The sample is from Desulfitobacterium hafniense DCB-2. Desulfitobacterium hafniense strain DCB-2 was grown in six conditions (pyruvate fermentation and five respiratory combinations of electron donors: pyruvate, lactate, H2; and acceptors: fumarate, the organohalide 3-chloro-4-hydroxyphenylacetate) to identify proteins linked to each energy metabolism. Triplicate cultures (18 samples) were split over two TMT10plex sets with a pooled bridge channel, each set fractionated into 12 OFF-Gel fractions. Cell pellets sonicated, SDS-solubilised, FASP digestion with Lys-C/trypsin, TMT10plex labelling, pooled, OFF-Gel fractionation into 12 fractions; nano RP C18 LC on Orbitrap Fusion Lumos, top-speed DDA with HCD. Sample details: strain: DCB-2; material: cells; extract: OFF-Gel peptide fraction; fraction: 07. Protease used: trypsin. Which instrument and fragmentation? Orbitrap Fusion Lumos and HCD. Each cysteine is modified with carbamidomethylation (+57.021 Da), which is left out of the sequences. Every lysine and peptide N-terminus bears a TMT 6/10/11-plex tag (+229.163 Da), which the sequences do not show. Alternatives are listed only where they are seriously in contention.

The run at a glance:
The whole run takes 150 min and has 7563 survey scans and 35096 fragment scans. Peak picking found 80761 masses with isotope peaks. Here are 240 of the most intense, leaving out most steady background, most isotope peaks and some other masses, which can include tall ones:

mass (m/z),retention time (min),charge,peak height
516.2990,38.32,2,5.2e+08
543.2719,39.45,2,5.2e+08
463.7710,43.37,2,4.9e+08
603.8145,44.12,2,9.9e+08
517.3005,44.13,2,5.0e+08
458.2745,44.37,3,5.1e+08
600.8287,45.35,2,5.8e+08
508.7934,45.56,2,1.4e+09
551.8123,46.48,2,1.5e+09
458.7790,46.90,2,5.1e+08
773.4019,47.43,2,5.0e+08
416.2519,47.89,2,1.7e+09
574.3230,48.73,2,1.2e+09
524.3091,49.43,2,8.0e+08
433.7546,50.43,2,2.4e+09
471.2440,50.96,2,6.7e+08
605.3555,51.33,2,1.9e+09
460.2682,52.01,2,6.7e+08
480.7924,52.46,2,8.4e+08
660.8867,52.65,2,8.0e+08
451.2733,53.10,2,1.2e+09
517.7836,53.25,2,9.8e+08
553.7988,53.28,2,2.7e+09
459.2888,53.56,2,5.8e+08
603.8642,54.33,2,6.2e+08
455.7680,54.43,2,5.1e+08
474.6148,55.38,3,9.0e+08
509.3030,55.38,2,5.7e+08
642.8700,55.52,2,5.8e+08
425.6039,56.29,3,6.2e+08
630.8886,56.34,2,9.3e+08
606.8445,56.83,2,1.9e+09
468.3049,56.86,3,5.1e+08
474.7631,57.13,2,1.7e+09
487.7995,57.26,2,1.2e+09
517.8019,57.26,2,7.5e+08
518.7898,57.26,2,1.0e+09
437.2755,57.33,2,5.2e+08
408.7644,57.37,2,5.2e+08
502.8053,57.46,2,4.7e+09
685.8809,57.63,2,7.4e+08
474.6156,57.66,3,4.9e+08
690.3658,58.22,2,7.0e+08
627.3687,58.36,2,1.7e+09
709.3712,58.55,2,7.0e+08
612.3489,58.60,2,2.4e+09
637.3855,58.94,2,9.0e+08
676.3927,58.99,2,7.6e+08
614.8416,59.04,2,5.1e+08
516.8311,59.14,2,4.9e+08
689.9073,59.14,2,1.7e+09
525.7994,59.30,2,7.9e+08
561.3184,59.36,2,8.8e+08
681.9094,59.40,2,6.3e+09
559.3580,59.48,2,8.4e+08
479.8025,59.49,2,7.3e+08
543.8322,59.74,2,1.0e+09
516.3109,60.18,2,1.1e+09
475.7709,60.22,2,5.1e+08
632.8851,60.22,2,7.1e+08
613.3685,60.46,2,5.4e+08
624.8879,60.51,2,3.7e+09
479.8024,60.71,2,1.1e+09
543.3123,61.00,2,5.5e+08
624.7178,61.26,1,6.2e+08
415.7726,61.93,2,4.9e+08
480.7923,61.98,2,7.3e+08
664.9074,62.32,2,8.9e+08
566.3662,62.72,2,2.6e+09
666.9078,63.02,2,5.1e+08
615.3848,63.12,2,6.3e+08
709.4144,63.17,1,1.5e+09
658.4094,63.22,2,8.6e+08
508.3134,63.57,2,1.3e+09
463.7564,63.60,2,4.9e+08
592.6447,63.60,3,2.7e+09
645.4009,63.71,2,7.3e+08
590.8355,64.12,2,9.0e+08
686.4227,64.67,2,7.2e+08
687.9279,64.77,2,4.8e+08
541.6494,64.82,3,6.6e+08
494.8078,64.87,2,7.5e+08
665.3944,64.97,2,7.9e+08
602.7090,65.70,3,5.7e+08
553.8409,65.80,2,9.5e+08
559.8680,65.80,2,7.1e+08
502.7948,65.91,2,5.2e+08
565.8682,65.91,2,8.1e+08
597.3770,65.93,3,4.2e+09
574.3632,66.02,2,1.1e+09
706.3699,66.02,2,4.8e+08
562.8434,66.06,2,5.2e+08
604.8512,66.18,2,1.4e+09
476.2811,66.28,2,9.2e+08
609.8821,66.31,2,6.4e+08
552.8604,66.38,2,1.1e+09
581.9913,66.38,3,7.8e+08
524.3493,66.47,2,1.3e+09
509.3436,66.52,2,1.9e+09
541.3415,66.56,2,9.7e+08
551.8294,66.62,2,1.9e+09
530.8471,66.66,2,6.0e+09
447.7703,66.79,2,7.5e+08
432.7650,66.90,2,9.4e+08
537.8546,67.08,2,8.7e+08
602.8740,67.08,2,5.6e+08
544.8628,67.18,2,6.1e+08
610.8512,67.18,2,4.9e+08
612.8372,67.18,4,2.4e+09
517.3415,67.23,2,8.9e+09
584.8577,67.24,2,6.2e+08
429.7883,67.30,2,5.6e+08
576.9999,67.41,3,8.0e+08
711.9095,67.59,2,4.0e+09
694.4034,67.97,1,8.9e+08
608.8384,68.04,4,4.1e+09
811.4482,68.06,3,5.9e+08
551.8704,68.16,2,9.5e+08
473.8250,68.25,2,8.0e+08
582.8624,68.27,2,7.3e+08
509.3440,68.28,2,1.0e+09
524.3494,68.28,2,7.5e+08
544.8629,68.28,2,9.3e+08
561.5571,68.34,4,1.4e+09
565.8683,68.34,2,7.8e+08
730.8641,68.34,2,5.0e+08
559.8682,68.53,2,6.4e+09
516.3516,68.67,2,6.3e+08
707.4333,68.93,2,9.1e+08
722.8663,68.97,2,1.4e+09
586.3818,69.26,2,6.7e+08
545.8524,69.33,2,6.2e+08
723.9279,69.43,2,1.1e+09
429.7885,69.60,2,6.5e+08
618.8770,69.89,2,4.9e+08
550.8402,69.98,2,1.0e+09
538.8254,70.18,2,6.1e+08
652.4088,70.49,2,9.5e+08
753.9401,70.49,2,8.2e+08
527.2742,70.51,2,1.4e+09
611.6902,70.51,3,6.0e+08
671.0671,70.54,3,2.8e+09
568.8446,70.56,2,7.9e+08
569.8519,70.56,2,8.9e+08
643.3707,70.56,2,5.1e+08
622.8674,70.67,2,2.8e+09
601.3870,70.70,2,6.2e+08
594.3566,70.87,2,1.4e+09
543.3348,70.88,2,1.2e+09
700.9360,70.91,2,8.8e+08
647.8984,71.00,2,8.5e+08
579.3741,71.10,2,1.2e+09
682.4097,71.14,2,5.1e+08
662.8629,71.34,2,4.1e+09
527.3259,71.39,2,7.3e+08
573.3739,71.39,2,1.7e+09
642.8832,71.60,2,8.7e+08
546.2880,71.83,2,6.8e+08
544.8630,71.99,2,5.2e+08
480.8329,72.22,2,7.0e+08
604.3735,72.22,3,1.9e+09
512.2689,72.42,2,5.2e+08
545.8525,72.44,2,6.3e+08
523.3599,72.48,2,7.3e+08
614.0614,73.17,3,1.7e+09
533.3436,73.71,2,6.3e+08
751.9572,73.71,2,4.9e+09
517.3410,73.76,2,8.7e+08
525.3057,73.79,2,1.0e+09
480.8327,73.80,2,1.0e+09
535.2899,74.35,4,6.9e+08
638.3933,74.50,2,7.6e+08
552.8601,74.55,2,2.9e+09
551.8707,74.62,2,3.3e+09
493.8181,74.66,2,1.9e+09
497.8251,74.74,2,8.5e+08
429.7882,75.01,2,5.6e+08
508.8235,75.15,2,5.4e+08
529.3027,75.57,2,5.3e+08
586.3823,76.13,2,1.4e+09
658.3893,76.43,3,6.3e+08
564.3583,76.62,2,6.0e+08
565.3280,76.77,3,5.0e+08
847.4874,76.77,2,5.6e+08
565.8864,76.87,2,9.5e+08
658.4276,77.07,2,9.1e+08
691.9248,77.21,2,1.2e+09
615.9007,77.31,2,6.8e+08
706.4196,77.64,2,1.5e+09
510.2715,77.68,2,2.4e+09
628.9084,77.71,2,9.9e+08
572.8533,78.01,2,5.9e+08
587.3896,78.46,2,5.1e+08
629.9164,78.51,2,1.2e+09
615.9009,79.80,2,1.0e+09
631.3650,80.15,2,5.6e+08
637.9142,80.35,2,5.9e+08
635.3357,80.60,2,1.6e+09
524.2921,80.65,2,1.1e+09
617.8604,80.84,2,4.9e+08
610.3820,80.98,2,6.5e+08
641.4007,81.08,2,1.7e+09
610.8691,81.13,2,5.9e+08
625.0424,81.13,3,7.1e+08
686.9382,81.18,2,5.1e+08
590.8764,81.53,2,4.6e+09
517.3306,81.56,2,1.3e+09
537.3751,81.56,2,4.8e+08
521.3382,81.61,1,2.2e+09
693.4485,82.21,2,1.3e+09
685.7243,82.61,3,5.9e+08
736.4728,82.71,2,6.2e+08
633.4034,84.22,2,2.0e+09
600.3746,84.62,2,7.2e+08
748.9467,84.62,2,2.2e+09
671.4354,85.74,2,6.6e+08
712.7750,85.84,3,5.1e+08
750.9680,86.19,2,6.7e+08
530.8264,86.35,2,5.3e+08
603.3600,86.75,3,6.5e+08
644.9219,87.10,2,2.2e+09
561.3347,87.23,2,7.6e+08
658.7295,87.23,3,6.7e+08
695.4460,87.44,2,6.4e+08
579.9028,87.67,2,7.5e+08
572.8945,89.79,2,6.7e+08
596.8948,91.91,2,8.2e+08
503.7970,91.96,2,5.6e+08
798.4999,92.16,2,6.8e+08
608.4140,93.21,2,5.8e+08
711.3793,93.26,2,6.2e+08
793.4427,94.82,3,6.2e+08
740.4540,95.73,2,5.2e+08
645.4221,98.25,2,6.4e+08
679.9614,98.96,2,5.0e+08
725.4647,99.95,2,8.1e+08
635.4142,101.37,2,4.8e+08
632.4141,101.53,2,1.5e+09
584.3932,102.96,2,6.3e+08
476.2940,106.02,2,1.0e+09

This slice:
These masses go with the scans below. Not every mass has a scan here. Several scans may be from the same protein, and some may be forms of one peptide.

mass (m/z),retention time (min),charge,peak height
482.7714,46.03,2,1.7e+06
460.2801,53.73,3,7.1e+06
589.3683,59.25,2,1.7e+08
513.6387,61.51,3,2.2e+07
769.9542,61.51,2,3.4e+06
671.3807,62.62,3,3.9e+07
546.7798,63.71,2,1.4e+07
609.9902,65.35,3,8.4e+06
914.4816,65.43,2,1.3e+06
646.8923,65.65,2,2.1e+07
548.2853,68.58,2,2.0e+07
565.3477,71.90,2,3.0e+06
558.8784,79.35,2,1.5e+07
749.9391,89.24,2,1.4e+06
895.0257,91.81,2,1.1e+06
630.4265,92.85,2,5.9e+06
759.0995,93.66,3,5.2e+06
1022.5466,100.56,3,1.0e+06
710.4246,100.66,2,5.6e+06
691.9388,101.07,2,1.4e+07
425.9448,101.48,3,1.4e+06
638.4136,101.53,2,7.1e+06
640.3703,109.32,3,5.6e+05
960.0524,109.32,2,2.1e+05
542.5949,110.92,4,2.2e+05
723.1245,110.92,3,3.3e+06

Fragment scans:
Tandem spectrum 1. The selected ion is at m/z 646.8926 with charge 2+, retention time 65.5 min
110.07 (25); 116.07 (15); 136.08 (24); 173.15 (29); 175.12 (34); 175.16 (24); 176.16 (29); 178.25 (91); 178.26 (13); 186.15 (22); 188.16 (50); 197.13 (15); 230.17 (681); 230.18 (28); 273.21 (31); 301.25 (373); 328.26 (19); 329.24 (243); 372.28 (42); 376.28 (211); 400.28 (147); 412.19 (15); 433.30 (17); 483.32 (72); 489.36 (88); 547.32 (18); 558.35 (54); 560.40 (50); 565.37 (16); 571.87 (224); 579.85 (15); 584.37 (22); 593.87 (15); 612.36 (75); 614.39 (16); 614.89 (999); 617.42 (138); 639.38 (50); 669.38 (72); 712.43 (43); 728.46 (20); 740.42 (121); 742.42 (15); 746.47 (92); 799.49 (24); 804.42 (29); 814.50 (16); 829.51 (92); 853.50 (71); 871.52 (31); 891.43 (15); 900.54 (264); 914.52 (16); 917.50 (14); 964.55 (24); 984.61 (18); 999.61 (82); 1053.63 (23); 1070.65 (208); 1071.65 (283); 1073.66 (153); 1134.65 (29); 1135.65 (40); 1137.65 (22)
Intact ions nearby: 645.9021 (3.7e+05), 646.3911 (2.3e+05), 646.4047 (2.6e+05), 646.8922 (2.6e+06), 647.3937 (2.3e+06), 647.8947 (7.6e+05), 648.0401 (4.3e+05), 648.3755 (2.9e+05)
Rank 1: VAM(+15.99)EGALK
Estimated confidence: secure, 99%
Other possibilities: none found
From: Glutamine--fructose-6-phosphate aminotransferase [isomerizing] (glmS, B8FX13)
Peak annotations: tag ion at 230.17 | a1 at 301.25 | b1 at 329.24 | a2 at 372.28 | y1 at 376.28 | b2 at 400.28 | b3-CH4SO at 483.32 | y2 at 489.36 | b3 at 547.32 | y3 at 560.40 | b4-CH4SO at 612.36 | precursor-CH4SO++ at 614.89 | y4 at 617.42 | b5-CH4SO at 669.38 | y5-H2O at 728.46 | b6-CH4SO at 740.42 | y5 at 746.47 | b6 at 804.42 | y6-CH4SO at 829.51 | b7-CH4SO at 853.50 | y7-CH4SO at 900.54 | b7 at 917.50 | y7 at 964.55

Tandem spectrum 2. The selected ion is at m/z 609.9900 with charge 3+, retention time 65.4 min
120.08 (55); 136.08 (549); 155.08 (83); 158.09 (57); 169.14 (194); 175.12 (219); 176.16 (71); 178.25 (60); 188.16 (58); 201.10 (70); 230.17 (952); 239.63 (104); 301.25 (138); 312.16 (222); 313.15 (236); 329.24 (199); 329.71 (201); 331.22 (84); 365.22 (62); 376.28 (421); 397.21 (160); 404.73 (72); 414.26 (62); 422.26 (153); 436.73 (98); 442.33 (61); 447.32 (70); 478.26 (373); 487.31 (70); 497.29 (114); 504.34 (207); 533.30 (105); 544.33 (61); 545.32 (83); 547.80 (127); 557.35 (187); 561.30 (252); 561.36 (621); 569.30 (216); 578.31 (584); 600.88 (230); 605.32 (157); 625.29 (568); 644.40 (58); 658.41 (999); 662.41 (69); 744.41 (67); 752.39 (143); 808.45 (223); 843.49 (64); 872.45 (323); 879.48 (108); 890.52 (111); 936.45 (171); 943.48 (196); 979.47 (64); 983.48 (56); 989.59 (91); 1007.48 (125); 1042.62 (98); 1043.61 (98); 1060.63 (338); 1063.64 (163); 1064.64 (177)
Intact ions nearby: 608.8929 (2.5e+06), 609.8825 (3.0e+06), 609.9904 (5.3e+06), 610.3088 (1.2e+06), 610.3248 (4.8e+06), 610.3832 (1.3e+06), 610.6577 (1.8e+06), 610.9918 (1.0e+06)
Rank 1: TM(+15.99)M(+15.99)PVDAYPGQK
Estimated confidence: secure, 99%
Other possibilities: none found
From: Flagellar protein FlaG protein (Dhaf_4161, B8FTS7)
Peak annotations: immonium Y at 136.08 | tag ion at 230.17 | int. PVD at 312.16 | y4++ at 329.71 | b1 at 331.22 | y1 at 376.28 | b2-CH4SO at 414.26 | b2 at 478.26 | y2-NH3 at 487.31 | y2 at 504.34 | y3-NH3 at 544.33 | b3-CH4SO at 561.30 | y3 at 561.36 | b3 at 625.29 | y4 at 658.41 | b6-CH4SO at 872.45 | b6 at 936.45 | b7-CH4SO at 943.48 | b7 at 1007.48

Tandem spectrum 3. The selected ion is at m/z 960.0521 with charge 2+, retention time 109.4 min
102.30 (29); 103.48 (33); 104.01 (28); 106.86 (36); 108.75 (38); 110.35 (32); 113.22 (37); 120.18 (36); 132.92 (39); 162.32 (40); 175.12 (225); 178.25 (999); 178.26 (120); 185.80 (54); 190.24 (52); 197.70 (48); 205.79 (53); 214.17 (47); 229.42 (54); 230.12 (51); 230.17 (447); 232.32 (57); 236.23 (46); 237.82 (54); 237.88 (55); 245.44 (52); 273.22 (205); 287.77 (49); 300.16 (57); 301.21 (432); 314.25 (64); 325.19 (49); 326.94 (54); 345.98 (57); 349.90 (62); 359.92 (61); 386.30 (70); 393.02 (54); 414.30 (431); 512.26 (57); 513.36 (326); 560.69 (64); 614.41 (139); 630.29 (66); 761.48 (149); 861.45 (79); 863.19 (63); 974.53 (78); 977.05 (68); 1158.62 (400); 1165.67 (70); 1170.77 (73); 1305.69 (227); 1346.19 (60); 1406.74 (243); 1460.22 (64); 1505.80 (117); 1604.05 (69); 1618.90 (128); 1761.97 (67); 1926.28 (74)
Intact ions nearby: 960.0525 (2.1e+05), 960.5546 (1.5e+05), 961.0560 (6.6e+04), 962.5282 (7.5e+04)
Rank 1: ALVTFPSLTQSLGAER
Estimated confidence: secure, 99%
Other possibilities: none found
From: Putative Se/S carrier protein-like domain-containing protein (Dhaf_1220, B8G162)
Peak annotations: y1 at 175.12 | int. TQ at 230.12 | tag ion at 230.17 | a1 at 273.22 | b1 at 301.21 | a2 at 386.30 | b2 at 414.30 | b3 at 513.36 | b4 at 614.41 | b5 at 761.48 | y8 at 861.45 | y9 at 974.53 | y11 at 1158.62 | y12 at 1305.69 | y13 at 1406.74 | y14 at 1505.80 | y15 at 1618.90

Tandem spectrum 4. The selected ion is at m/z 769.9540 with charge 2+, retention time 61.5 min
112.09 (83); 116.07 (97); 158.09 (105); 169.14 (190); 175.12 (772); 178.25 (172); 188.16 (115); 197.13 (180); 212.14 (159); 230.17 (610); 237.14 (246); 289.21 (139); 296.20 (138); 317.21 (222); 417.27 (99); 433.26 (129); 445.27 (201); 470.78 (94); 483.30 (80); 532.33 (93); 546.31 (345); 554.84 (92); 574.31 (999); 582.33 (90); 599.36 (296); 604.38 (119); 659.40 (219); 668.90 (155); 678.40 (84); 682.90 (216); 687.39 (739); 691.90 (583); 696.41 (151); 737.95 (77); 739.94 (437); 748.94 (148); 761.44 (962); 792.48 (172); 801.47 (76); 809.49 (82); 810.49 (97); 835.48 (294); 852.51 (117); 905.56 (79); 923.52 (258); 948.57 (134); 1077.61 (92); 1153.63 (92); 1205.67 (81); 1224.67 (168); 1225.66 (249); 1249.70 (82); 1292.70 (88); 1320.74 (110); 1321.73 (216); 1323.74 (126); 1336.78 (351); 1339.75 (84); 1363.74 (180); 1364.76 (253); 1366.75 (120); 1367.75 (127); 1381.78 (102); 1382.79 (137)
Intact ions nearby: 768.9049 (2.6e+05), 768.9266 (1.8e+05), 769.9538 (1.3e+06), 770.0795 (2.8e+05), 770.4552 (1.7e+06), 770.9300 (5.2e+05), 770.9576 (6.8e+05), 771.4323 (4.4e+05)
Rank 1: SQEIPRPVVER
Estimated confidence: secure, 99%
Other possibilities: none found
From: Flagellar protein FlaG protein (Dhaf_4161, B8FTS7)
Peak annotations: immonium R-NH3 at 112.09 | y1-NH3 at 158.09 | int. PV-CO at 169.14 | y1 at 175.12 | int. PV at 197.13 | tag ion at 230.17 | a1 at 289.21 | int. PVV at 296.20 | b1 at 317.21 | a2 at 417.27 | b2 at 445.27 | b6++ at 470.78 | y8++ at 483.30 | a3 at 546.31 | b3 at 574.31 | y5-NH3 at 582.33 | y5 at 599.36 | a4 at 659.40 | int. PRPVVE at 678.40 | b10++ at 682.90 | b4 at 687.39 | precursor-NH3++ at 761.44 | y7-NH3 at 835.48 | y7 at 852.51 | b6-NH3 at 923.52 | y8-NH3 at 948.57 | y9-NH3 at 1077.61 | y10-NH3 at 1205.67

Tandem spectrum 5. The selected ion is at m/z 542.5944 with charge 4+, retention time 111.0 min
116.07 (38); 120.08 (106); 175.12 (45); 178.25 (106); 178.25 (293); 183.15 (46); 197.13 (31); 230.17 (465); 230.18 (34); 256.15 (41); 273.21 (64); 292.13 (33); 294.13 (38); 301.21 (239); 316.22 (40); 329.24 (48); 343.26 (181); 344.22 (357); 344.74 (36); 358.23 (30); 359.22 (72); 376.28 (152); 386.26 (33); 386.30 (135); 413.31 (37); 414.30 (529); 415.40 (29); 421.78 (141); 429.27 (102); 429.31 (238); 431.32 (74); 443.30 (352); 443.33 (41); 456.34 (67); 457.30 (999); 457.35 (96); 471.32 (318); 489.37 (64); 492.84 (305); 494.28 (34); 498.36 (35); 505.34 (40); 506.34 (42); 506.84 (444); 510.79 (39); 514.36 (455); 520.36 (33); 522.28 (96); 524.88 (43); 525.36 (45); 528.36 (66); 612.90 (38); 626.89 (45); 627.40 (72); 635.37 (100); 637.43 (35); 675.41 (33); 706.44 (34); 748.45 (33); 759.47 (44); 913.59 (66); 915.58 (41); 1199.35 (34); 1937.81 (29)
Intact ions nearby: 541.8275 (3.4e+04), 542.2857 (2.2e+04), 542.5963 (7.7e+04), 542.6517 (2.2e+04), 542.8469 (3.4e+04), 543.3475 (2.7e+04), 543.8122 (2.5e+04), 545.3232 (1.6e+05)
Rank 1: EYIIFKPLSELK
Estimated confidence: probable, 90%
Other possibilities: none found
From: DUF169 domain-containing protein (Dhaf_2252, B8FSS2)
Peak annotations: immonium F at 120.08 | tag ion at 230.17 | y4-H2O++ at 344.22 | b1 at 359.22 | y1 at 376.28 | y2 at 489.37 | a2 at 494.28 | b2 at 522.28 | b6++ at 626.89 | b3 at 635.37 | b4 at 748.45 | y6 at 915.58

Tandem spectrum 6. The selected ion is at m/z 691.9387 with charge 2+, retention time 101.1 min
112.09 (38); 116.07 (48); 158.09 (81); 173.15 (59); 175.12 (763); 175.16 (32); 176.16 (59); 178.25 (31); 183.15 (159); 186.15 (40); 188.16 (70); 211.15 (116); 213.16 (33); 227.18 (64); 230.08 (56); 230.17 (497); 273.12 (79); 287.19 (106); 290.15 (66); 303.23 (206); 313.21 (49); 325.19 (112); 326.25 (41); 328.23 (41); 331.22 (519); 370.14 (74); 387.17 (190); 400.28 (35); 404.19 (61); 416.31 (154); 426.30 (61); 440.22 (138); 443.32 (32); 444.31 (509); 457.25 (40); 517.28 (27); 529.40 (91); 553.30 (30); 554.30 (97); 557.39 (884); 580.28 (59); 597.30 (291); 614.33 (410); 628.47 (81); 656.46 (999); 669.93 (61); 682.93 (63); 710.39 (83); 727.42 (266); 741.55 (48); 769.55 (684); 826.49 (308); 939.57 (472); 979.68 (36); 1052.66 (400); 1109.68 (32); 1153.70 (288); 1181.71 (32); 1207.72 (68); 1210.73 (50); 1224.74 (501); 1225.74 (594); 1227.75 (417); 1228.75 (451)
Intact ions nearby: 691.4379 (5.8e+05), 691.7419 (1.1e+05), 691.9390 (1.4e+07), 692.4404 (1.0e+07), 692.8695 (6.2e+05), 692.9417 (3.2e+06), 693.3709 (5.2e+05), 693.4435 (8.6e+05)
Rank 1: TILVLPINDR
Estimated confidence: secure, 99%
Other possibilities: none found
From: HAD superfamily (Subfamily IIIA) phosphatase, TIGR01668 (Dhaf_3538, B8FQ95)
Peak annotations: immonium R-NH3 at 112.09 | y1-NH3 at 158.09 | y1 at 175.12 | int. LP-CO at 183.15 | int. LP at 211.15 | int. LV at 213.16 | int. IL at 227.18 | int. ND at 230.08 | tag ion at 230.17 | y2-NH3 at 273.12 | y2 at 290.15 | a1 at 303.23 | int. PIN at 325.19 | int. ILV at 326.25 | b1 at 331.22 | y3-NH3 at 387.17 | y3 at 404.19 | a2 at 416.31 | b2-H2O at 426.30 | int. PIND at 440.22 | b2 at 444.31 | y4 at 517.28 | a3 at 529.40 | b3 at 557.39 | y5-NH3 at 597.30 | y5 at 614.33 | a4 at 628.47 | b4 at 656.46 | precursor-H2O++ at 682.93 | y6-NH3 at 710.39 | y6 at 727.42 | a5 at 741.55 | b5 at 769.55 | y7 at 826.49 | y8 at 939.57 | b7 at 979.68 | y9 at 1052.66

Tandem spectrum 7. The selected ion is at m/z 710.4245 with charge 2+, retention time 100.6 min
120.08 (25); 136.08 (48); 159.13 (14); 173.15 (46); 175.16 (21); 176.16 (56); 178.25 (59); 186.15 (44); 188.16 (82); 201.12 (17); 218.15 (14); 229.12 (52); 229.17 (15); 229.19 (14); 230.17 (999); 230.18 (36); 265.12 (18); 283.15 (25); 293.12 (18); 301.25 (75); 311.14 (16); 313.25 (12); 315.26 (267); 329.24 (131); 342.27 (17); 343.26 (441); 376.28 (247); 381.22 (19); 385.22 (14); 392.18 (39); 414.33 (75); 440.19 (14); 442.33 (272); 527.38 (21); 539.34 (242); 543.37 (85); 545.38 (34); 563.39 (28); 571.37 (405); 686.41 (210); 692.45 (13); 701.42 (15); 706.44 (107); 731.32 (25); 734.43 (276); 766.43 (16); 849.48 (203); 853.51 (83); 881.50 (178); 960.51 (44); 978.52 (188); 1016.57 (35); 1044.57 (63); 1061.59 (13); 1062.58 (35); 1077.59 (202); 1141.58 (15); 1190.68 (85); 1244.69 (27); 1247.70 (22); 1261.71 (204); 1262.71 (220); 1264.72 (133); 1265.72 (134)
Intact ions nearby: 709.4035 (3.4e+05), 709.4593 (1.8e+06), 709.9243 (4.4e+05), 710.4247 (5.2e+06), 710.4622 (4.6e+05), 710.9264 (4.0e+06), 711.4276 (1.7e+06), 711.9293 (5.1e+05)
Rank 1: LVEYFYK
Estimated confidence: secure, 99%
Other possibilities: none found
From: Glutamine--fructose-6-phosphate aminotransferase [isomerizing] (glmS, B8FX13)
Peak annotations: immonium F at 120.08 | immonium Y at 136.08 | int. VE-CO at 201.12 | int. VE at 229.12 | tag ion at 230.17 | int. EY-CO at 265.12 | int. YF-CO at 283.15 | int. EY at 293.12 | int. YF at 311.14 | a1 at 315.26 | b1 at 343.26 | y1 at 376.28 | int. VEY at 392.18 | a2 at 414.33 | int. EYF at 440.19 | b2 at 442.33 | y2 at 539.34 | a3 at 543.37 | b3 at 571.37 | y3 at 686.41 | precursor-H2O++ at 701.42 | a4 at 706.44 | b4 at 734.43 | y4 at 849.48 | a5 at 853.51 | b5 at 881.50 | y5-H2O at 960.51 | y5 at 978.52 | a6 at 1016.57 | b6 at 1044.57 | y6 at 1077.59

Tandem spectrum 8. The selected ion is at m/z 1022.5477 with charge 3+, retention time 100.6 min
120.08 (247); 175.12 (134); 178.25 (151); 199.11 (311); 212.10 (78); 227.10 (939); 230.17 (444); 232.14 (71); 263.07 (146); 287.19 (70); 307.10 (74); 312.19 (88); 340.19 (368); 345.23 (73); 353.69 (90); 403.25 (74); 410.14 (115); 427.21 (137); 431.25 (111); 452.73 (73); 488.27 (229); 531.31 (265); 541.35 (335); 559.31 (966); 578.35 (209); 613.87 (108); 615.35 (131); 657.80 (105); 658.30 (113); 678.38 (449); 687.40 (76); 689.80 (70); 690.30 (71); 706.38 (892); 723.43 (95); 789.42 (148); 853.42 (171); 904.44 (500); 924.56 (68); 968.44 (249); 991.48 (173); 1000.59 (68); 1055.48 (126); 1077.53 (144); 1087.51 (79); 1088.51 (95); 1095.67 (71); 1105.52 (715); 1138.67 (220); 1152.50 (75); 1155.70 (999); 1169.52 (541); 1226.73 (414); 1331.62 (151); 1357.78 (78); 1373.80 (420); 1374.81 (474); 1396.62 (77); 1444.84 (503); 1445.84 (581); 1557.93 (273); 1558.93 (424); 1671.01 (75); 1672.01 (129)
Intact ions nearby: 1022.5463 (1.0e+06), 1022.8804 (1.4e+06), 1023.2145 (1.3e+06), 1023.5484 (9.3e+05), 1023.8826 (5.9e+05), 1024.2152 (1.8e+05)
Rank 1: GGSGAFM(+15.99)DSNPEIIAFAPCKPVLGR
Estimated confidence: secure, 99%
Other possibilities: none found
From: Beta-lactamase domain protein (Dhaf_0271, B8G0S0)
Peak annotations: immonium F at 120.08 | y1 at 175.12 | int. PE-CO at 199.11 | int. NP at 212.10 | int. PE at 227.10 | tag ion at 230.17 | y2 at 232.14 | int. M(+15.99)D at 263.07 | b1 at 287.19 | int. PEI at 340.19 | y3 at 345.23 | a3 at 403.25 | int. FM(+15.99)D at 410.14 | b3 at 431.25 | b4 at 488.27 | a5 at 531.31 | y5 at 541.35 | b5 at 559.31 | y8++ at 578.35 | y9++ at 613.87 | int. PCK at 615.35 | a6 at 678.38 | y10++ at 687.40 | b6 at 706.38 | b7-CH4SO at 789.42 | b7 at 853.42 | b8-CH4SO at 904.44 | int. PCKPVL at 924.56 | b8 at 968.44 | b9-CH4SO at 991.48 | b9 at 1055.48 | b10-CH4SO at 1105.52 | y8-NH3 at 1138.67 | b10-NH3 at 1152.50 | y8 at 1155.70 | b10 at 1169.52 | y9 at 1226.73 | b12-CH4SO at 1331.62 | y10 at 1373.80 | y10 isotope at 1374.81 | y11 at 1444.84 | y11 isotope at 1445.84 | y12 at 1557.93 | y12 isotope at 1558.93 | y13 at 1671.01 | y13 isotope at 1672.01

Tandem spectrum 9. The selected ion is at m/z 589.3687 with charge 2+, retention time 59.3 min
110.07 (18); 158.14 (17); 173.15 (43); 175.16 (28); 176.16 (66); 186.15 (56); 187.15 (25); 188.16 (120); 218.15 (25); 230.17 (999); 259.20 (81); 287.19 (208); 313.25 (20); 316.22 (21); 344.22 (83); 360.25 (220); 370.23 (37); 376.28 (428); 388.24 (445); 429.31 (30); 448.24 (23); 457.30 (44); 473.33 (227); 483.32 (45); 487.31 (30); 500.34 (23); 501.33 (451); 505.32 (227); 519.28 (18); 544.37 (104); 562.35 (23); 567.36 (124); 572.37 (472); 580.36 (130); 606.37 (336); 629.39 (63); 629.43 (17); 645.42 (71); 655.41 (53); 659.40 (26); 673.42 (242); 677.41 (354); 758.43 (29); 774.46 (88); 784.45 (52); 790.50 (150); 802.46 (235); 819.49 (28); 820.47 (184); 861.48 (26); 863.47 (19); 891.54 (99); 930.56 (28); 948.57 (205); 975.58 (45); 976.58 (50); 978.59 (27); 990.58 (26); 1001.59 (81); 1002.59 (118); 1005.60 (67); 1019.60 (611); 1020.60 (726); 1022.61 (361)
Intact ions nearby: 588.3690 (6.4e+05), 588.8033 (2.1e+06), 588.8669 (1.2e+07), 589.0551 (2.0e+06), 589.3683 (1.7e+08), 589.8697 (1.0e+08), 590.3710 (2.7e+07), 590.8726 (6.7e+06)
Rank 1: GTLATEK
Estimated confidence: secure, 99%
Other possibilities: none found
From: Glutamine--fructose-6-phosphate aminotransferase [isomerizing] (glmS, B8FX13)
Peak annotations: tag ion at 230.17 | a1 at 259.20 | b1 at 287.19 | a2 at 360.25 | b2-H2O at 370.23 | y1 at 376.28 | b2 at 388.24 | a3 at 473.33 | b3-H2O at 483.32 | y2-H2O at 487.31 | b3 at 501.33 | y2 at 505.32 | a4 at 544.37 | b4 at 572.37 | precursor-H2O++ at 580.36 | y3 at 606.37 | a5 at 645.42 | b5-H2O at 655.41 | y4-H2O at 659.40 | b5 at 673.42 | y4 at 677.41 | a6 at 774.46 | b6-H2O at 784.45 | y5 at 790.50 | b6 at 802.46 | y6 at 891.54

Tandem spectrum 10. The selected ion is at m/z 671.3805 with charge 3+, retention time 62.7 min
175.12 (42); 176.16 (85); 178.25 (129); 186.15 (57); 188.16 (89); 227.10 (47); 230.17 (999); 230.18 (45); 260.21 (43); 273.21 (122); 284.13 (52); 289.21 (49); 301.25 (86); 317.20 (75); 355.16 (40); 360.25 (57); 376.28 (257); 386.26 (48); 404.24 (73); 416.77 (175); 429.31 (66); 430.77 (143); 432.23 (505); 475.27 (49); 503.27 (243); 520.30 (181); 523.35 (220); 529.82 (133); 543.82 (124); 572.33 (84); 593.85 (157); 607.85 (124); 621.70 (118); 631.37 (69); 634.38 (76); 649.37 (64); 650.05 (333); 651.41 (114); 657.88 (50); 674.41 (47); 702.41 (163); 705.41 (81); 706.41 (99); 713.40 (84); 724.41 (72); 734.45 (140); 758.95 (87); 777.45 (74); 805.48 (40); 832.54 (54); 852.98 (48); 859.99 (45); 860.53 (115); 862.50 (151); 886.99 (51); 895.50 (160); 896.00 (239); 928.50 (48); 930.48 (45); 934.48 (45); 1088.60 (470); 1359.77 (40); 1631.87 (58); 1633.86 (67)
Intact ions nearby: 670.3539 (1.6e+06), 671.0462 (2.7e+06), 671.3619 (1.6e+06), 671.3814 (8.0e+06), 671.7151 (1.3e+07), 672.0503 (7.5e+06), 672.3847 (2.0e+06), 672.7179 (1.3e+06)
Rank 1: SDAKPEGAM(+15.99)QFK
Estimated confidence: secure, 99%
Other possibilities: none found
From: DUF169 domain-containing protein (Dhaf_2252, B8FSS2)
Peak annotations: tag ion at 230.17 | int. PEG at 284.13 | a1 at 289.21 | b1 at 317.20 | int. PEGA at 355.16 | y1 at 376.28 | a2 at 404.24 | b4++ at 430.77 | b2 at 432.23 | a3 at 475.27 | b3 at 503.27 | y2 at 523.35 | b6++ at 543.82 | b7++ at 572.33 | b8++ at 607.85 | y3-NH3 at 634.38 | precursor-CH4SO+++ at 650.05 | y3 at 651.41 | y4-CH4SO at 734.45 | y5-CH4SO at 805.48 | a4 at 832.54 | b4 at 860.53 | y6-CH4SO at 862.50 | y8-CH4SO at 1088.60

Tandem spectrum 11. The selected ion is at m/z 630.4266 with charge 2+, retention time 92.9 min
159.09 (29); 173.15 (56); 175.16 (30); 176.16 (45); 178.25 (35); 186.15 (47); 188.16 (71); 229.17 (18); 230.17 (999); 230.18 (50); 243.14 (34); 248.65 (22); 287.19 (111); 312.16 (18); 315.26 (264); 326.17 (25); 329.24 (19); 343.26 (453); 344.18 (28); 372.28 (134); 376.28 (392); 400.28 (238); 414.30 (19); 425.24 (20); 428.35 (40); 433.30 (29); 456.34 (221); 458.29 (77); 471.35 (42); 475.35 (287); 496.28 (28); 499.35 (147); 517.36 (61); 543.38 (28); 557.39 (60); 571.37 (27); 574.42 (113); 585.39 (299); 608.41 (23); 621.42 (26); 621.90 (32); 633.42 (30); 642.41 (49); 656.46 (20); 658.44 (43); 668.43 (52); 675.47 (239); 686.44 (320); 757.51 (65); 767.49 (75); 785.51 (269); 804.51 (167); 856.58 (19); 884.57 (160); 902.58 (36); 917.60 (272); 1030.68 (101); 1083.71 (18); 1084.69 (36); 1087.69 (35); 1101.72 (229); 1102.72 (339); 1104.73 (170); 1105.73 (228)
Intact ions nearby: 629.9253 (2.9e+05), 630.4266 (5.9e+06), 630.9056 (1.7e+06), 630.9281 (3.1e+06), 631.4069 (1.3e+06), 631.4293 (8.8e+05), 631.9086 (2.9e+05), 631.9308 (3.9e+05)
Rank 1: LLETVVK
Estimated confidence: uncertain, 50%
Other possibilities: LIETVVK, uncertain, 50%
From: Gamma-glutamyl phosphate reductase (proA, B8FUB6) (or a close relative)
Peak annotations for the first candidate: tag ion at 230.17 | int. LE at 243.14 | a1 at 315.26 | int. LET-H2O at 326.17 | b1 at 343.26 | int. LET at 344.18 | y1 at 376.28 | a2 at 428.35 | b2 at 456.34 | y2 at 475.35 | a3 at 557.39 | y3 at 574.42 | b3 at 585.39 | precursor-H2O++ at 621.42 | y4-NH3 at 658.44 | b4-H2O at 668.43 | y4 at 675.47 | b4 at 686.44 | a5 at 757.51 | b5-H2O at 767.49 | b5 at 785.51 | y5 at 804.51 | a6 at 856.58 | b6 at 884.57 | y6 at 917.60

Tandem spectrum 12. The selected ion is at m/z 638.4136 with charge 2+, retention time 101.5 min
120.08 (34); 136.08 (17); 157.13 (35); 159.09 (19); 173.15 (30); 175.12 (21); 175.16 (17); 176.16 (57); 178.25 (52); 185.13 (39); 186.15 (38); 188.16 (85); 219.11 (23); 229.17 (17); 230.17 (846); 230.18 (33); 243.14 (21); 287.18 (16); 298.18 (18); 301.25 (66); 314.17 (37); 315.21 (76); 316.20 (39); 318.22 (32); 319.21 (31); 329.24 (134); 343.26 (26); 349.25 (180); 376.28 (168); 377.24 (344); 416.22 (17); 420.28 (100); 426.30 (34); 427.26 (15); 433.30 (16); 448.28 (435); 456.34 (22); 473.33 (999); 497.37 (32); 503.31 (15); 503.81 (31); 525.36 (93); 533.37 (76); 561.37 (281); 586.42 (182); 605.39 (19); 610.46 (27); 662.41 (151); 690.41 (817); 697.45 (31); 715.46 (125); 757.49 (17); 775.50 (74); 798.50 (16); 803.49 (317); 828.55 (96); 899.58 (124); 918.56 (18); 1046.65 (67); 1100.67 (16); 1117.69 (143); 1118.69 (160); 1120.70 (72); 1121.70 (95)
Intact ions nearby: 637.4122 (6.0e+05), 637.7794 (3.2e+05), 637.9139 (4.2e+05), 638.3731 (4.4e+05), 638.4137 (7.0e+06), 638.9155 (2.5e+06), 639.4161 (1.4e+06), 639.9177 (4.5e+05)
Rank 1: FALELPK
Estimated confidence: secure, 99%
Other possibilities: none found
From: DUF169 domain-containing protein (Dhaf_2252, B8FSS2)
Peak annotations: immonium F at 120.08 | int. AL-CO at 157.13 | int. AL at 185.13 | tag ion at 230.17 | int. LE at 243.14 | int. ALE at 314.17 | a1 at 349.25 | y1 at 376.28 | b1 at 377.24 | a2 at 420.28 | int. ALEL at 427.26 | b2 at 448.28 | y2 at 473.33 | a3 at 533.37 | b3 at 561.37 | y3 at 586.42 | a4 at 662.41 | b4 at 690.41 | y4-H2O at 697.45 | y4 at 715.46 | a5 at 775.50 | b5 at 803.49 | y5 at 828.55 | y6 at 899.58

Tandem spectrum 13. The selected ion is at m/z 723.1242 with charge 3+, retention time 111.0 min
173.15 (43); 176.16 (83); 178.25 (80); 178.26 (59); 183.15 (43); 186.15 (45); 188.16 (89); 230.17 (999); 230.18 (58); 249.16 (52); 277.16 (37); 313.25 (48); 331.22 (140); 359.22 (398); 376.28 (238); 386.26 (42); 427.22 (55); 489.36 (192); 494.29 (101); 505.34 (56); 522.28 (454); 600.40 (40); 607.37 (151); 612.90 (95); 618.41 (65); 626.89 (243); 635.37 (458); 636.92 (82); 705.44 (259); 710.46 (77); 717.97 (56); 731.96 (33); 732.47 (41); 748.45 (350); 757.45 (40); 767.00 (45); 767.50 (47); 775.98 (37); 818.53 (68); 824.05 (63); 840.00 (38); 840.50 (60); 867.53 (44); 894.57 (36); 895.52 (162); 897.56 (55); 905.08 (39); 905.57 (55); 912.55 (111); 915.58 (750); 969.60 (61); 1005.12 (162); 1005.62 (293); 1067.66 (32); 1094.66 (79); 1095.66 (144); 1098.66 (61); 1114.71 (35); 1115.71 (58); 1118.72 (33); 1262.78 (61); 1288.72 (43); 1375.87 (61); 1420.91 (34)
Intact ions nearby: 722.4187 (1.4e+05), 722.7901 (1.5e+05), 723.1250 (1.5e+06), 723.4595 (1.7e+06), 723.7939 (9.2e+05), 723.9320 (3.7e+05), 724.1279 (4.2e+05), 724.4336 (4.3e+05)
Same neutral mass as scan 5, in a different charge state and at about the same time. Shared peaks include scan 5's b1, b2, b3, b4, b6++, y1, y2 and y6.
Rank 1: EYIIFKPLSELK
Estimated confidence: secure, 99%
Other possibilities: none found
From: DUF169 domain-containing protein (Dhaf_2252, B8FSS2)
Peak annotations: tag ion at 230.17 | int. YI-CO at 249.16 | int. YI at 277.16 | a1 at 331.22 | b1 at 359.22 | y1 at 376.28 | int. PLSE at 427.22 | y2 at 489.36 | a2 at 494.29 | int. FK at 505.34 | b2 at 522.28 | y3-H2O at 600.40 | a3 at 607.37 | y3 at 618.41 | b6++ at 626.89 | b3 at 635.37 | y7++ at 636.92 | y4 at 705.44 | y8++ at 710.46 | b8++ at 731.96 | b8++ isotope at 732.47 | b4 at 748.45 | y9++ at 767.00 | y9++ isotope at 767.50 | y5 at 818.53 | b10++ at 840.00 | b10++ isotope at 840.50 | a5 at 867.53 | b5 at 895.52 | y6-H2O at 897.56 | y11++ at 905.08 | y11++ isotope at 905.57 | y6 at 915.58

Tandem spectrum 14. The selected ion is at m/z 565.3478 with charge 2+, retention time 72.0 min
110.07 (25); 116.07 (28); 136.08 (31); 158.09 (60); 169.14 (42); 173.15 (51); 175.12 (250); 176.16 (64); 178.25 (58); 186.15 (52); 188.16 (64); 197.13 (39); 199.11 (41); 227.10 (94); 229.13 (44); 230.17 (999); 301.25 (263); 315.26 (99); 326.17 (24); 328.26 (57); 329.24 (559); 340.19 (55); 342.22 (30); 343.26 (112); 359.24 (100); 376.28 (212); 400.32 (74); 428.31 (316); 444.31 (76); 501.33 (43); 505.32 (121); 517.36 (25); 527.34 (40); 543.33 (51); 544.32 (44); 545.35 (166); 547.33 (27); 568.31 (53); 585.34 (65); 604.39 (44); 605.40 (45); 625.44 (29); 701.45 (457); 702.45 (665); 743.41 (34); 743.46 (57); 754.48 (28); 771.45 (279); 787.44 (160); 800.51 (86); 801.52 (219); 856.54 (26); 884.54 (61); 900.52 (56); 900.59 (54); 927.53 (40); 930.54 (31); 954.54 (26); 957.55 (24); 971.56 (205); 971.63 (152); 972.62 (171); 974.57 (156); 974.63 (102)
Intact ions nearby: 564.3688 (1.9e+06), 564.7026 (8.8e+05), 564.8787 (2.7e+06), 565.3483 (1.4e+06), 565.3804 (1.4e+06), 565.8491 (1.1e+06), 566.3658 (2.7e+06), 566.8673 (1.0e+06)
Rank 1: ITTPELAR
Estimated confidence: secure, 99%
Other possibilities: none found
From: NADH:flavin oxidoreductase/NADH oxidase (Dhaf_4536, B8FWN9)
Peak annotations: y1-NH3 at 158.09 | y1 at 175.12 | y2-NH3 at 229.13 | tag ion at 230.17 | a1 at 315.26 | int. PEL at 340.19 | y3-NH3 at 342.22 | b1 at 343.26 | y3 at 359.24 | b2 at 444.31 | a3 at 517.36 | b3-H2O at 527.34 | b3 at 545.35 | y5-NH3 at 568.31 | y5 at 585.34 | a5 at 743.46 | b5 at 771.45 | y7 at 787.44 | a6 at 856.54 | b6 at 884.54

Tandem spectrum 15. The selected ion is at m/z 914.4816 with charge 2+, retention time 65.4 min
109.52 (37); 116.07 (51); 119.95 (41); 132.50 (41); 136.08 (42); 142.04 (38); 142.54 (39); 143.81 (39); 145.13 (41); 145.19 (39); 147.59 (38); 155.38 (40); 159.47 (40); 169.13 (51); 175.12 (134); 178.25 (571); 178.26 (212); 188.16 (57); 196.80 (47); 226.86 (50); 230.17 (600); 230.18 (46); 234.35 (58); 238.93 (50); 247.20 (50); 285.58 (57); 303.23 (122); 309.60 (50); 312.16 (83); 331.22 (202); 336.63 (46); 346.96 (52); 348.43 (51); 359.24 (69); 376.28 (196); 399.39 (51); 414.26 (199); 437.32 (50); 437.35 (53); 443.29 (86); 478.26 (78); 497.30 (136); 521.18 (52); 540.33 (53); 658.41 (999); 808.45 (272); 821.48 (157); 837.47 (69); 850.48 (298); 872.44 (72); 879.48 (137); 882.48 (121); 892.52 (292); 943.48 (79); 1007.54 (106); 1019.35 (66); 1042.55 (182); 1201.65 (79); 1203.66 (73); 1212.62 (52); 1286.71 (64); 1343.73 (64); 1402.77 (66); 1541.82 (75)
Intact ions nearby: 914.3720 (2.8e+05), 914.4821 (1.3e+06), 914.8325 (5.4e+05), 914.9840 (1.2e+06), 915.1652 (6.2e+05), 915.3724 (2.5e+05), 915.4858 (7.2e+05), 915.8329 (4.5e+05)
The same neutral mass as scan 2, in a different charge state and at about the same time. Shared peaks include that scan's b1, b2, y1 and y4.
Rank 1: TM(+15.99)M(+15.99)PVDAYPGQK
Estimated confidence: secure, 99%
Other possibilities: none found
From: Flagellar protein FlaG protein (Dhaf_4161, B8FTS7)
Peak annotations: immonium Y at 136.08 | tag ion at 230.17 | a1 at 303.23 | int. PVD at 312.16 | b1 at 331.22 | y1 at 376.28 | b2-CH4SO at 414.26 | b2 at 478.26 | y4 at 658.41 | y5 at 821.48 | b6-CH4SO at 872.44 | precursor-CH4SO++ at 882.48 | y6 at 892.52 | b7-CH4SO at 943.48 | y7 at 1007.54 | y9 at 1203.66 | y10-CH4SO at 1286.71

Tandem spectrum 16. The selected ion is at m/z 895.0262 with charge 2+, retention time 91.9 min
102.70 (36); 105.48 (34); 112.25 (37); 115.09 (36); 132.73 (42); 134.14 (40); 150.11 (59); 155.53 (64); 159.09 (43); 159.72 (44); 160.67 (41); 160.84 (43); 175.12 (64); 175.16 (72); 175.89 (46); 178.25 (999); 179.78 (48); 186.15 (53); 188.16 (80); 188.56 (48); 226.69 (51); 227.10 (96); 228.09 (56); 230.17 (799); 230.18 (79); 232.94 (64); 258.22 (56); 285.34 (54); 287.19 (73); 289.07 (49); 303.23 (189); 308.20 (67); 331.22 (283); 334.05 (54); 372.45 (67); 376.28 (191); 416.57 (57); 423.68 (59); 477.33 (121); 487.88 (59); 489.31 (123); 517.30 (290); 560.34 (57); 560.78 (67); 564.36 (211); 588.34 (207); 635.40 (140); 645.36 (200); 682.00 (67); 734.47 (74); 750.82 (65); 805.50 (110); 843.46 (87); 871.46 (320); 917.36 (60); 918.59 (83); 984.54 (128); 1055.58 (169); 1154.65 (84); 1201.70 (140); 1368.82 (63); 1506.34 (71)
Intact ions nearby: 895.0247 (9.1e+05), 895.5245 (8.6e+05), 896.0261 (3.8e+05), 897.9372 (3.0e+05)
Rank 1: TWAGPEIAVASTK
Estimated confidence: secure, 99%
Other possibilities: none found
From: Glutamine--fructose-6-phosphate aminotransferase [isomerizing] (glmS, B8FX13)
Peak annotations: immonium W at 159.09 | int. PE at 227.10 | tag ion at 230.17 | a1 at 303.23 | b1 at 331.22 | y1 at 376.28 | y2 at 477.33 | a2 at 489.31 | b2 at 517.30 | a3 at 560.34 | y3 at 564.36 | b3 at 588.34 | y4 at 635.40 | b4 at 645.36 | y5 at 734.47 | y6 at 805.50 | a6 at 843.46 | b6 at 871.46 | y7 at 918.59 | b7 at 984.54 | b8 at 1055.58 | b9 at 1154.65 | y10 at 1201.70

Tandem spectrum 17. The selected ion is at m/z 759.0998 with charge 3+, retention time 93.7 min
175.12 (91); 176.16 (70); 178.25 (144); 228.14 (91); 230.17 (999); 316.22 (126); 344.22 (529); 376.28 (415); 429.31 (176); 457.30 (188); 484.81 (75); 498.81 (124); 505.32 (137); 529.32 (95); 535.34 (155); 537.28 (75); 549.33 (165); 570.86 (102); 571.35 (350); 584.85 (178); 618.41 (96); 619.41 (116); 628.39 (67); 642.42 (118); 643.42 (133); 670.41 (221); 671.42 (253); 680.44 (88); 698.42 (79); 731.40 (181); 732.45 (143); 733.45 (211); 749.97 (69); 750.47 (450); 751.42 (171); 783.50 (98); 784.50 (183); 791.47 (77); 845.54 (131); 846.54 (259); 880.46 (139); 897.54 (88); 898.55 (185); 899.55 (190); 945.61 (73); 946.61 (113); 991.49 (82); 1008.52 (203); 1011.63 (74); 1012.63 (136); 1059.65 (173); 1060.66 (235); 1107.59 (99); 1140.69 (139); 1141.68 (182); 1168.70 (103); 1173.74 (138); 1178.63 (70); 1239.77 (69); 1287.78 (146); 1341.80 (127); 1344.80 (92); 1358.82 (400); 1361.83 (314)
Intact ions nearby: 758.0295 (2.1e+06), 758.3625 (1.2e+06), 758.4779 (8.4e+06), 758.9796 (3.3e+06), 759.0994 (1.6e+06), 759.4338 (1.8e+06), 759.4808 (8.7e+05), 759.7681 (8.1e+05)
Rank 1: TRPIIGETAVQETLTNFR
Estimated confidence: probable, 90%
Other possibilities: none found
From: Beta-lactamase domain protein (Dhaf_0271, B8G0S0)
Peak annotations: y1 at 175.12 | tag ion at 230.17 | b7++ at 498.81 | y4 at 537.28 | b8++ at 549.33 | b9++ at 584.85 | b4-NH3 at 680.44 | b11++ at 698.42 | y6 at 751.42 | y7 at 880.46 | y8-NH3 at 991.49 | y8 at 1008.52 | y9 at 1107.59 | b9 at 1168.70 | y10 at 1178.63

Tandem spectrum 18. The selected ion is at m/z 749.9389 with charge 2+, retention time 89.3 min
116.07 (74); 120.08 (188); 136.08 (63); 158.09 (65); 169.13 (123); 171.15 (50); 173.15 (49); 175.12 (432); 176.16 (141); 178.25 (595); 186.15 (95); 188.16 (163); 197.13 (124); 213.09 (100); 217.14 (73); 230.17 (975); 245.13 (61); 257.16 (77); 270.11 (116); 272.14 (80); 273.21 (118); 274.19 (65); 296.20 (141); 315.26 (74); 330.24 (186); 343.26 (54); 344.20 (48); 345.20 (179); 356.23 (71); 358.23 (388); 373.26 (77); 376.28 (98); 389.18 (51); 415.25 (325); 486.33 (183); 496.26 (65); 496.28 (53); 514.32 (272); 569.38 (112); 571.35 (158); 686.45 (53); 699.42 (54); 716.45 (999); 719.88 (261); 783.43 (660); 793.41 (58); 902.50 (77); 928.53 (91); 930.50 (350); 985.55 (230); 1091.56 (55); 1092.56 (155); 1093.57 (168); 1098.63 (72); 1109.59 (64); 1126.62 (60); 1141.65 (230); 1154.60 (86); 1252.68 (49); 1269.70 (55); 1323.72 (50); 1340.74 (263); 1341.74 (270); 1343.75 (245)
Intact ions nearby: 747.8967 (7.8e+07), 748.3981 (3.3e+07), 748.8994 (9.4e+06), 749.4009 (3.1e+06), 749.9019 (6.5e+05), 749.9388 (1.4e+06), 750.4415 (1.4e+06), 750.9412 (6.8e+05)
Rank 1: QGVGPDFPVVVR
Estimated confidence: secure, 99%
Other possibilities: none found
From: NADH:flavin oxidoreductase/NADH oxidase (Dhaf_4536, B8FWN9)
Peak annotations: immonium F at 120.08 | y1-NH3 at 158.09 | int. PV-CO at 169.13 | y1 at 175.12 | int. PV at 197.13 | int. PD at 213.09 | int. FP-CO at 217.14 | tag ion at 230.17 | int. FP at 245.13 | y2-NH3 at 257.16 | int. GPD at 270.11 | y2 at 274.19 | int. PVV at 296.20 | a1 at 330.24 | int. FPV at 344.20 | y3-NH3 at 356.23 | b1 at 358.23 | y3 at 373.26 | b2 at 415.25 | a3 at 486.33 | b3 at 514.32 | y5 at 569.38 | b4 at 571.35 | y6-NH3 at 699.42 | y6 at 716.45 | b6 at 783.43 | a7 at 902.50 | y8 at 928.53 | b7 at 930.50 | y9 at 985.55 | a9 at 1098.63 | b9-NH3 at 1109.59 | b9 at 1126.62 | y11 at 1141.65

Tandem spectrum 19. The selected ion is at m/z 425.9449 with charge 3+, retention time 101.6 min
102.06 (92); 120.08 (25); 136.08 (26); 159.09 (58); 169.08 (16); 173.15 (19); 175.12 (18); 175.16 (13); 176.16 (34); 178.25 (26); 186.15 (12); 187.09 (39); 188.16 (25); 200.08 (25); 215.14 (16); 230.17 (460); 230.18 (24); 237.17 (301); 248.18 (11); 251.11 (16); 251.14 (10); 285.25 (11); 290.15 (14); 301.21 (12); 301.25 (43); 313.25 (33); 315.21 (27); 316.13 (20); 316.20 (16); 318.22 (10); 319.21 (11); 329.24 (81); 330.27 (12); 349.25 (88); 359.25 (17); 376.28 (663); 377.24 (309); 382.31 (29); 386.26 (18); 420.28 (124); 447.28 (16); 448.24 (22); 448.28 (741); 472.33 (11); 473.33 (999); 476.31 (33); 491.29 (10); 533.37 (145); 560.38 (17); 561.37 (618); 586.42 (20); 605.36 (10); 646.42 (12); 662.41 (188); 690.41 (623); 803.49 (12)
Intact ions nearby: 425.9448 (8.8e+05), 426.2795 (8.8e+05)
Same neutral mass as scan 12, in a different charge state and at about the same time. Shared peaks include that scan's b1, b2, b3, b4, b5, y1, y2 and y3.
Rank 1: FALELPK
Estimated confidence: secure, 99%
Other possibilities: none found
From: DUF169 domain-containing protein (Dhaf_2252, B8FSS2)
Peak annotations: immonium E at 102.06 | immonium F at 120.08 | tag ion at 230.17 | y2++ at 237.17 | a1 at 349.25 | y1-NH3 at 359.25 | y1 at 376.28 | b1 at 377.24 | a2 at 420.28 | b2 at 448.28 | y2 at 473.33 | a3 at 533.37 | b3 at 561.37 | y3 at 586.42 | a4 at 662.41 | b4 at 690.41 | b5 at 803.49

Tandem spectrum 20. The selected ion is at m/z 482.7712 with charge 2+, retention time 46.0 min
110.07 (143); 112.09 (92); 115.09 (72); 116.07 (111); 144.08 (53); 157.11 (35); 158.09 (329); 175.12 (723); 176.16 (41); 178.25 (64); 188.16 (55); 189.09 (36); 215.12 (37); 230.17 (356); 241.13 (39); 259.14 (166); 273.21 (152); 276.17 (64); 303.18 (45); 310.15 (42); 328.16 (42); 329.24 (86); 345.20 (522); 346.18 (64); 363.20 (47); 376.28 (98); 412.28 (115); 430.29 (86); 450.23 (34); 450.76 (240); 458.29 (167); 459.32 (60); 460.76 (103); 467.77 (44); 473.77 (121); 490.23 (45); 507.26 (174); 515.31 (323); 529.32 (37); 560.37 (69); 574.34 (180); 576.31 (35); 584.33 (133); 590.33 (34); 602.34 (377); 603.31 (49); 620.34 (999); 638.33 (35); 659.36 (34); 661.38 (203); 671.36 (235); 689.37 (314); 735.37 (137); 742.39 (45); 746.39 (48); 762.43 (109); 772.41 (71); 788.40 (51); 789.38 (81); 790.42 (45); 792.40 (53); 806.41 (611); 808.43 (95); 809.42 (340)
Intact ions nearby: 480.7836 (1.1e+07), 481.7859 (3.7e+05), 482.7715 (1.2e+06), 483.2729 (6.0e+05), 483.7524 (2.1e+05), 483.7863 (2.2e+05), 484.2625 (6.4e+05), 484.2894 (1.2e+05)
Rank 1: DLGSSTR
Estimated confidence: secure, 99%
Other possibilities: none found
From: NADH:flavin oxidoreductase/NADH oxidase (Dhaf_4536, B8FWN9)
Peak annotations: immonium R-NH3 at 112.09 | y1-H2O at 157.11 | y1-NH3 at 158.09 | y1 at 175.12 | int. ST at 189.09 | tag ion at 230.17 | y2-NH3 at 259.14 | y2 at 276.17 | b1 at 345.20 | y3-NH3 at 346.18 | y3 at 363.20 | a2 at 430.29 | y4 at 450.23 | b2 at 458.29 | precursor-H2O++ at 473.77 | y5-NH3 at 490.23 | y5 at 507.26 | b3 at 515.31 | a4 at 574.34 | b4-H2O at 584.33 | b4 at 602.34 | y6-NH3 at 603.31 | y6 at 620.34 | a5 at 661.38 | b5-H2O at 671.36 | b5 at 689.37 | a6 at 762.43 | b6-H2O at 772.41 | b6 at 790.42

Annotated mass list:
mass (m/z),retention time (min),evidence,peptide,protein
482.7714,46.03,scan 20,DLGSSTR,NADH:flavin oxidoreductase/NADH oxidase (B8FWN9)
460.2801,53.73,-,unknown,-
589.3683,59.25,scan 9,GTLATEK,glmS
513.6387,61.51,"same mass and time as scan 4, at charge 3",SQEIPRPVVER,Flagellar protein FlaG protein (B8FTS7)
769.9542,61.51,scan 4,SQEIPRPVVER,Flagellar protein FlaG protein (B8FTS7)
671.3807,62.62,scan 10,SDAKPEGAM(+15.99)QFK,DUF169 domain-containing protein (B8FSS2)
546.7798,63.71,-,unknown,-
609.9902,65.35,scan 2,TM(+15.99)M(+15.99)PVDAYPGQK,Flagellar protein FlaG protein (B8FTS7)
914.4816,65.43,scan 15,TM(+15.99)M(+15.99)PVDAYPGQK,Flagellar protein FlaG protein (B8FTS7)
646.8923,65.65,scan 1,VAM(+15.99)EGALK,glmS
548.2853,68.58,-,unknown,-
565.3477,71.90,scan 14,ITTPELAR,NADH:flavin oxidoreductase/NADH oxidase (B8FWN9)
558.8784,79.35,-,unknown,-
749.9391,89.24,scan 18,QGVGPDFPVVVR,NADH:flavin oxidoreductase/NADH oxidase (B8FWN9)
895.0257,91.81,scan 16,TWAGPEIAVASTK,glmS
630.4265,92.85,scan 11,LLETVVK (I or L uncertain),proA (or a close relative)
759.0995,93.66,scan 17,TRPIIGETAVQETLTNFR,Beta-lactamase domain protein (B8G0S0)
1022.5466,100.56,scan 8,GGSGAFM(+15.99)DSNPEIIAFAPCKPVLGR,Beta-lactamase domain protein (B8G0S0)
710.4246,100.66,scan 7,LVEYFYK,glmS
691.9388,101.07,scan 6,TILVLPINDR,"HAD superfamily (Subfamily IIIA) phosphatase, TIGR01668 (B8FQ95)"
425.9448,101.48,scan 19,FALELPK,DUF169 domain-containing protein (B8FSS2)
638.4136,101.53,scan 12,FALELPK,DUF169 domain-containing protein (B8FSS2)
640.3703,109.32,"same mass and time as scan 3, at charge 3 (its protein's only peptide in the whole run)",ALVTFPSLTQSLGAER,Putative Se/S carrier protein-like domain-containing protein (B8G162) (rests on one peptide)
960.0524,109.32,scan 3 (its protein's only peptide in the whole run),ALVTFPSLTQSLGAER,Putative Se/S carrier protein-like domain-containing protein (B8G162) (rests on one peptide)
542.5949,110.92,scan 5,EYIIFKPLSELK,DUF169 domain-containing protein (B8FSS2)
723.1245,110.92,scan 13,EYIIFKPLSELK,DUF169 domain-containing protein (B8FSS2)

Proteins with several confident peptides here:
- Scans 1, 7, 9 and 16: 4 peptides of Glutamine--fructose-6-phosphate aminotransferase [isomerizing] (glmS, B8FX13). These scans cover residues 132-138, 389-401, 422-428 and 477-484 of its 607 residues.
- Scans 2, 4 and 15: 2 peptides of Flagellar protein FlaG protein (Dhaf_4161, B8FTS7). These scans cover residues 14-25 and 29-39 of its 125 residues.
- Scans 5, 10, 12, 13 and 19: 3 peptides of DUF169 domain-containing protein (Dhaf_2252, B8FSS2). These scans cover residues 21-32, 105-111 and 116-127 of its 238 residues.
- Scans 8 and 17: 2 peptides of Beta-lactamase domain protein (Dhaf_0271, B8G0S0). These scans cover residues 91-115 and 251-268 of its 425 residues.
- Scans 14, 18 and 20: 3 peptides of NADH:flavin oxidoreductase/NADH oxidase (Dhaf_4536, B8FWN9). These scans cover residues 208-219, 294-301 and 572-578 of its 682 residues.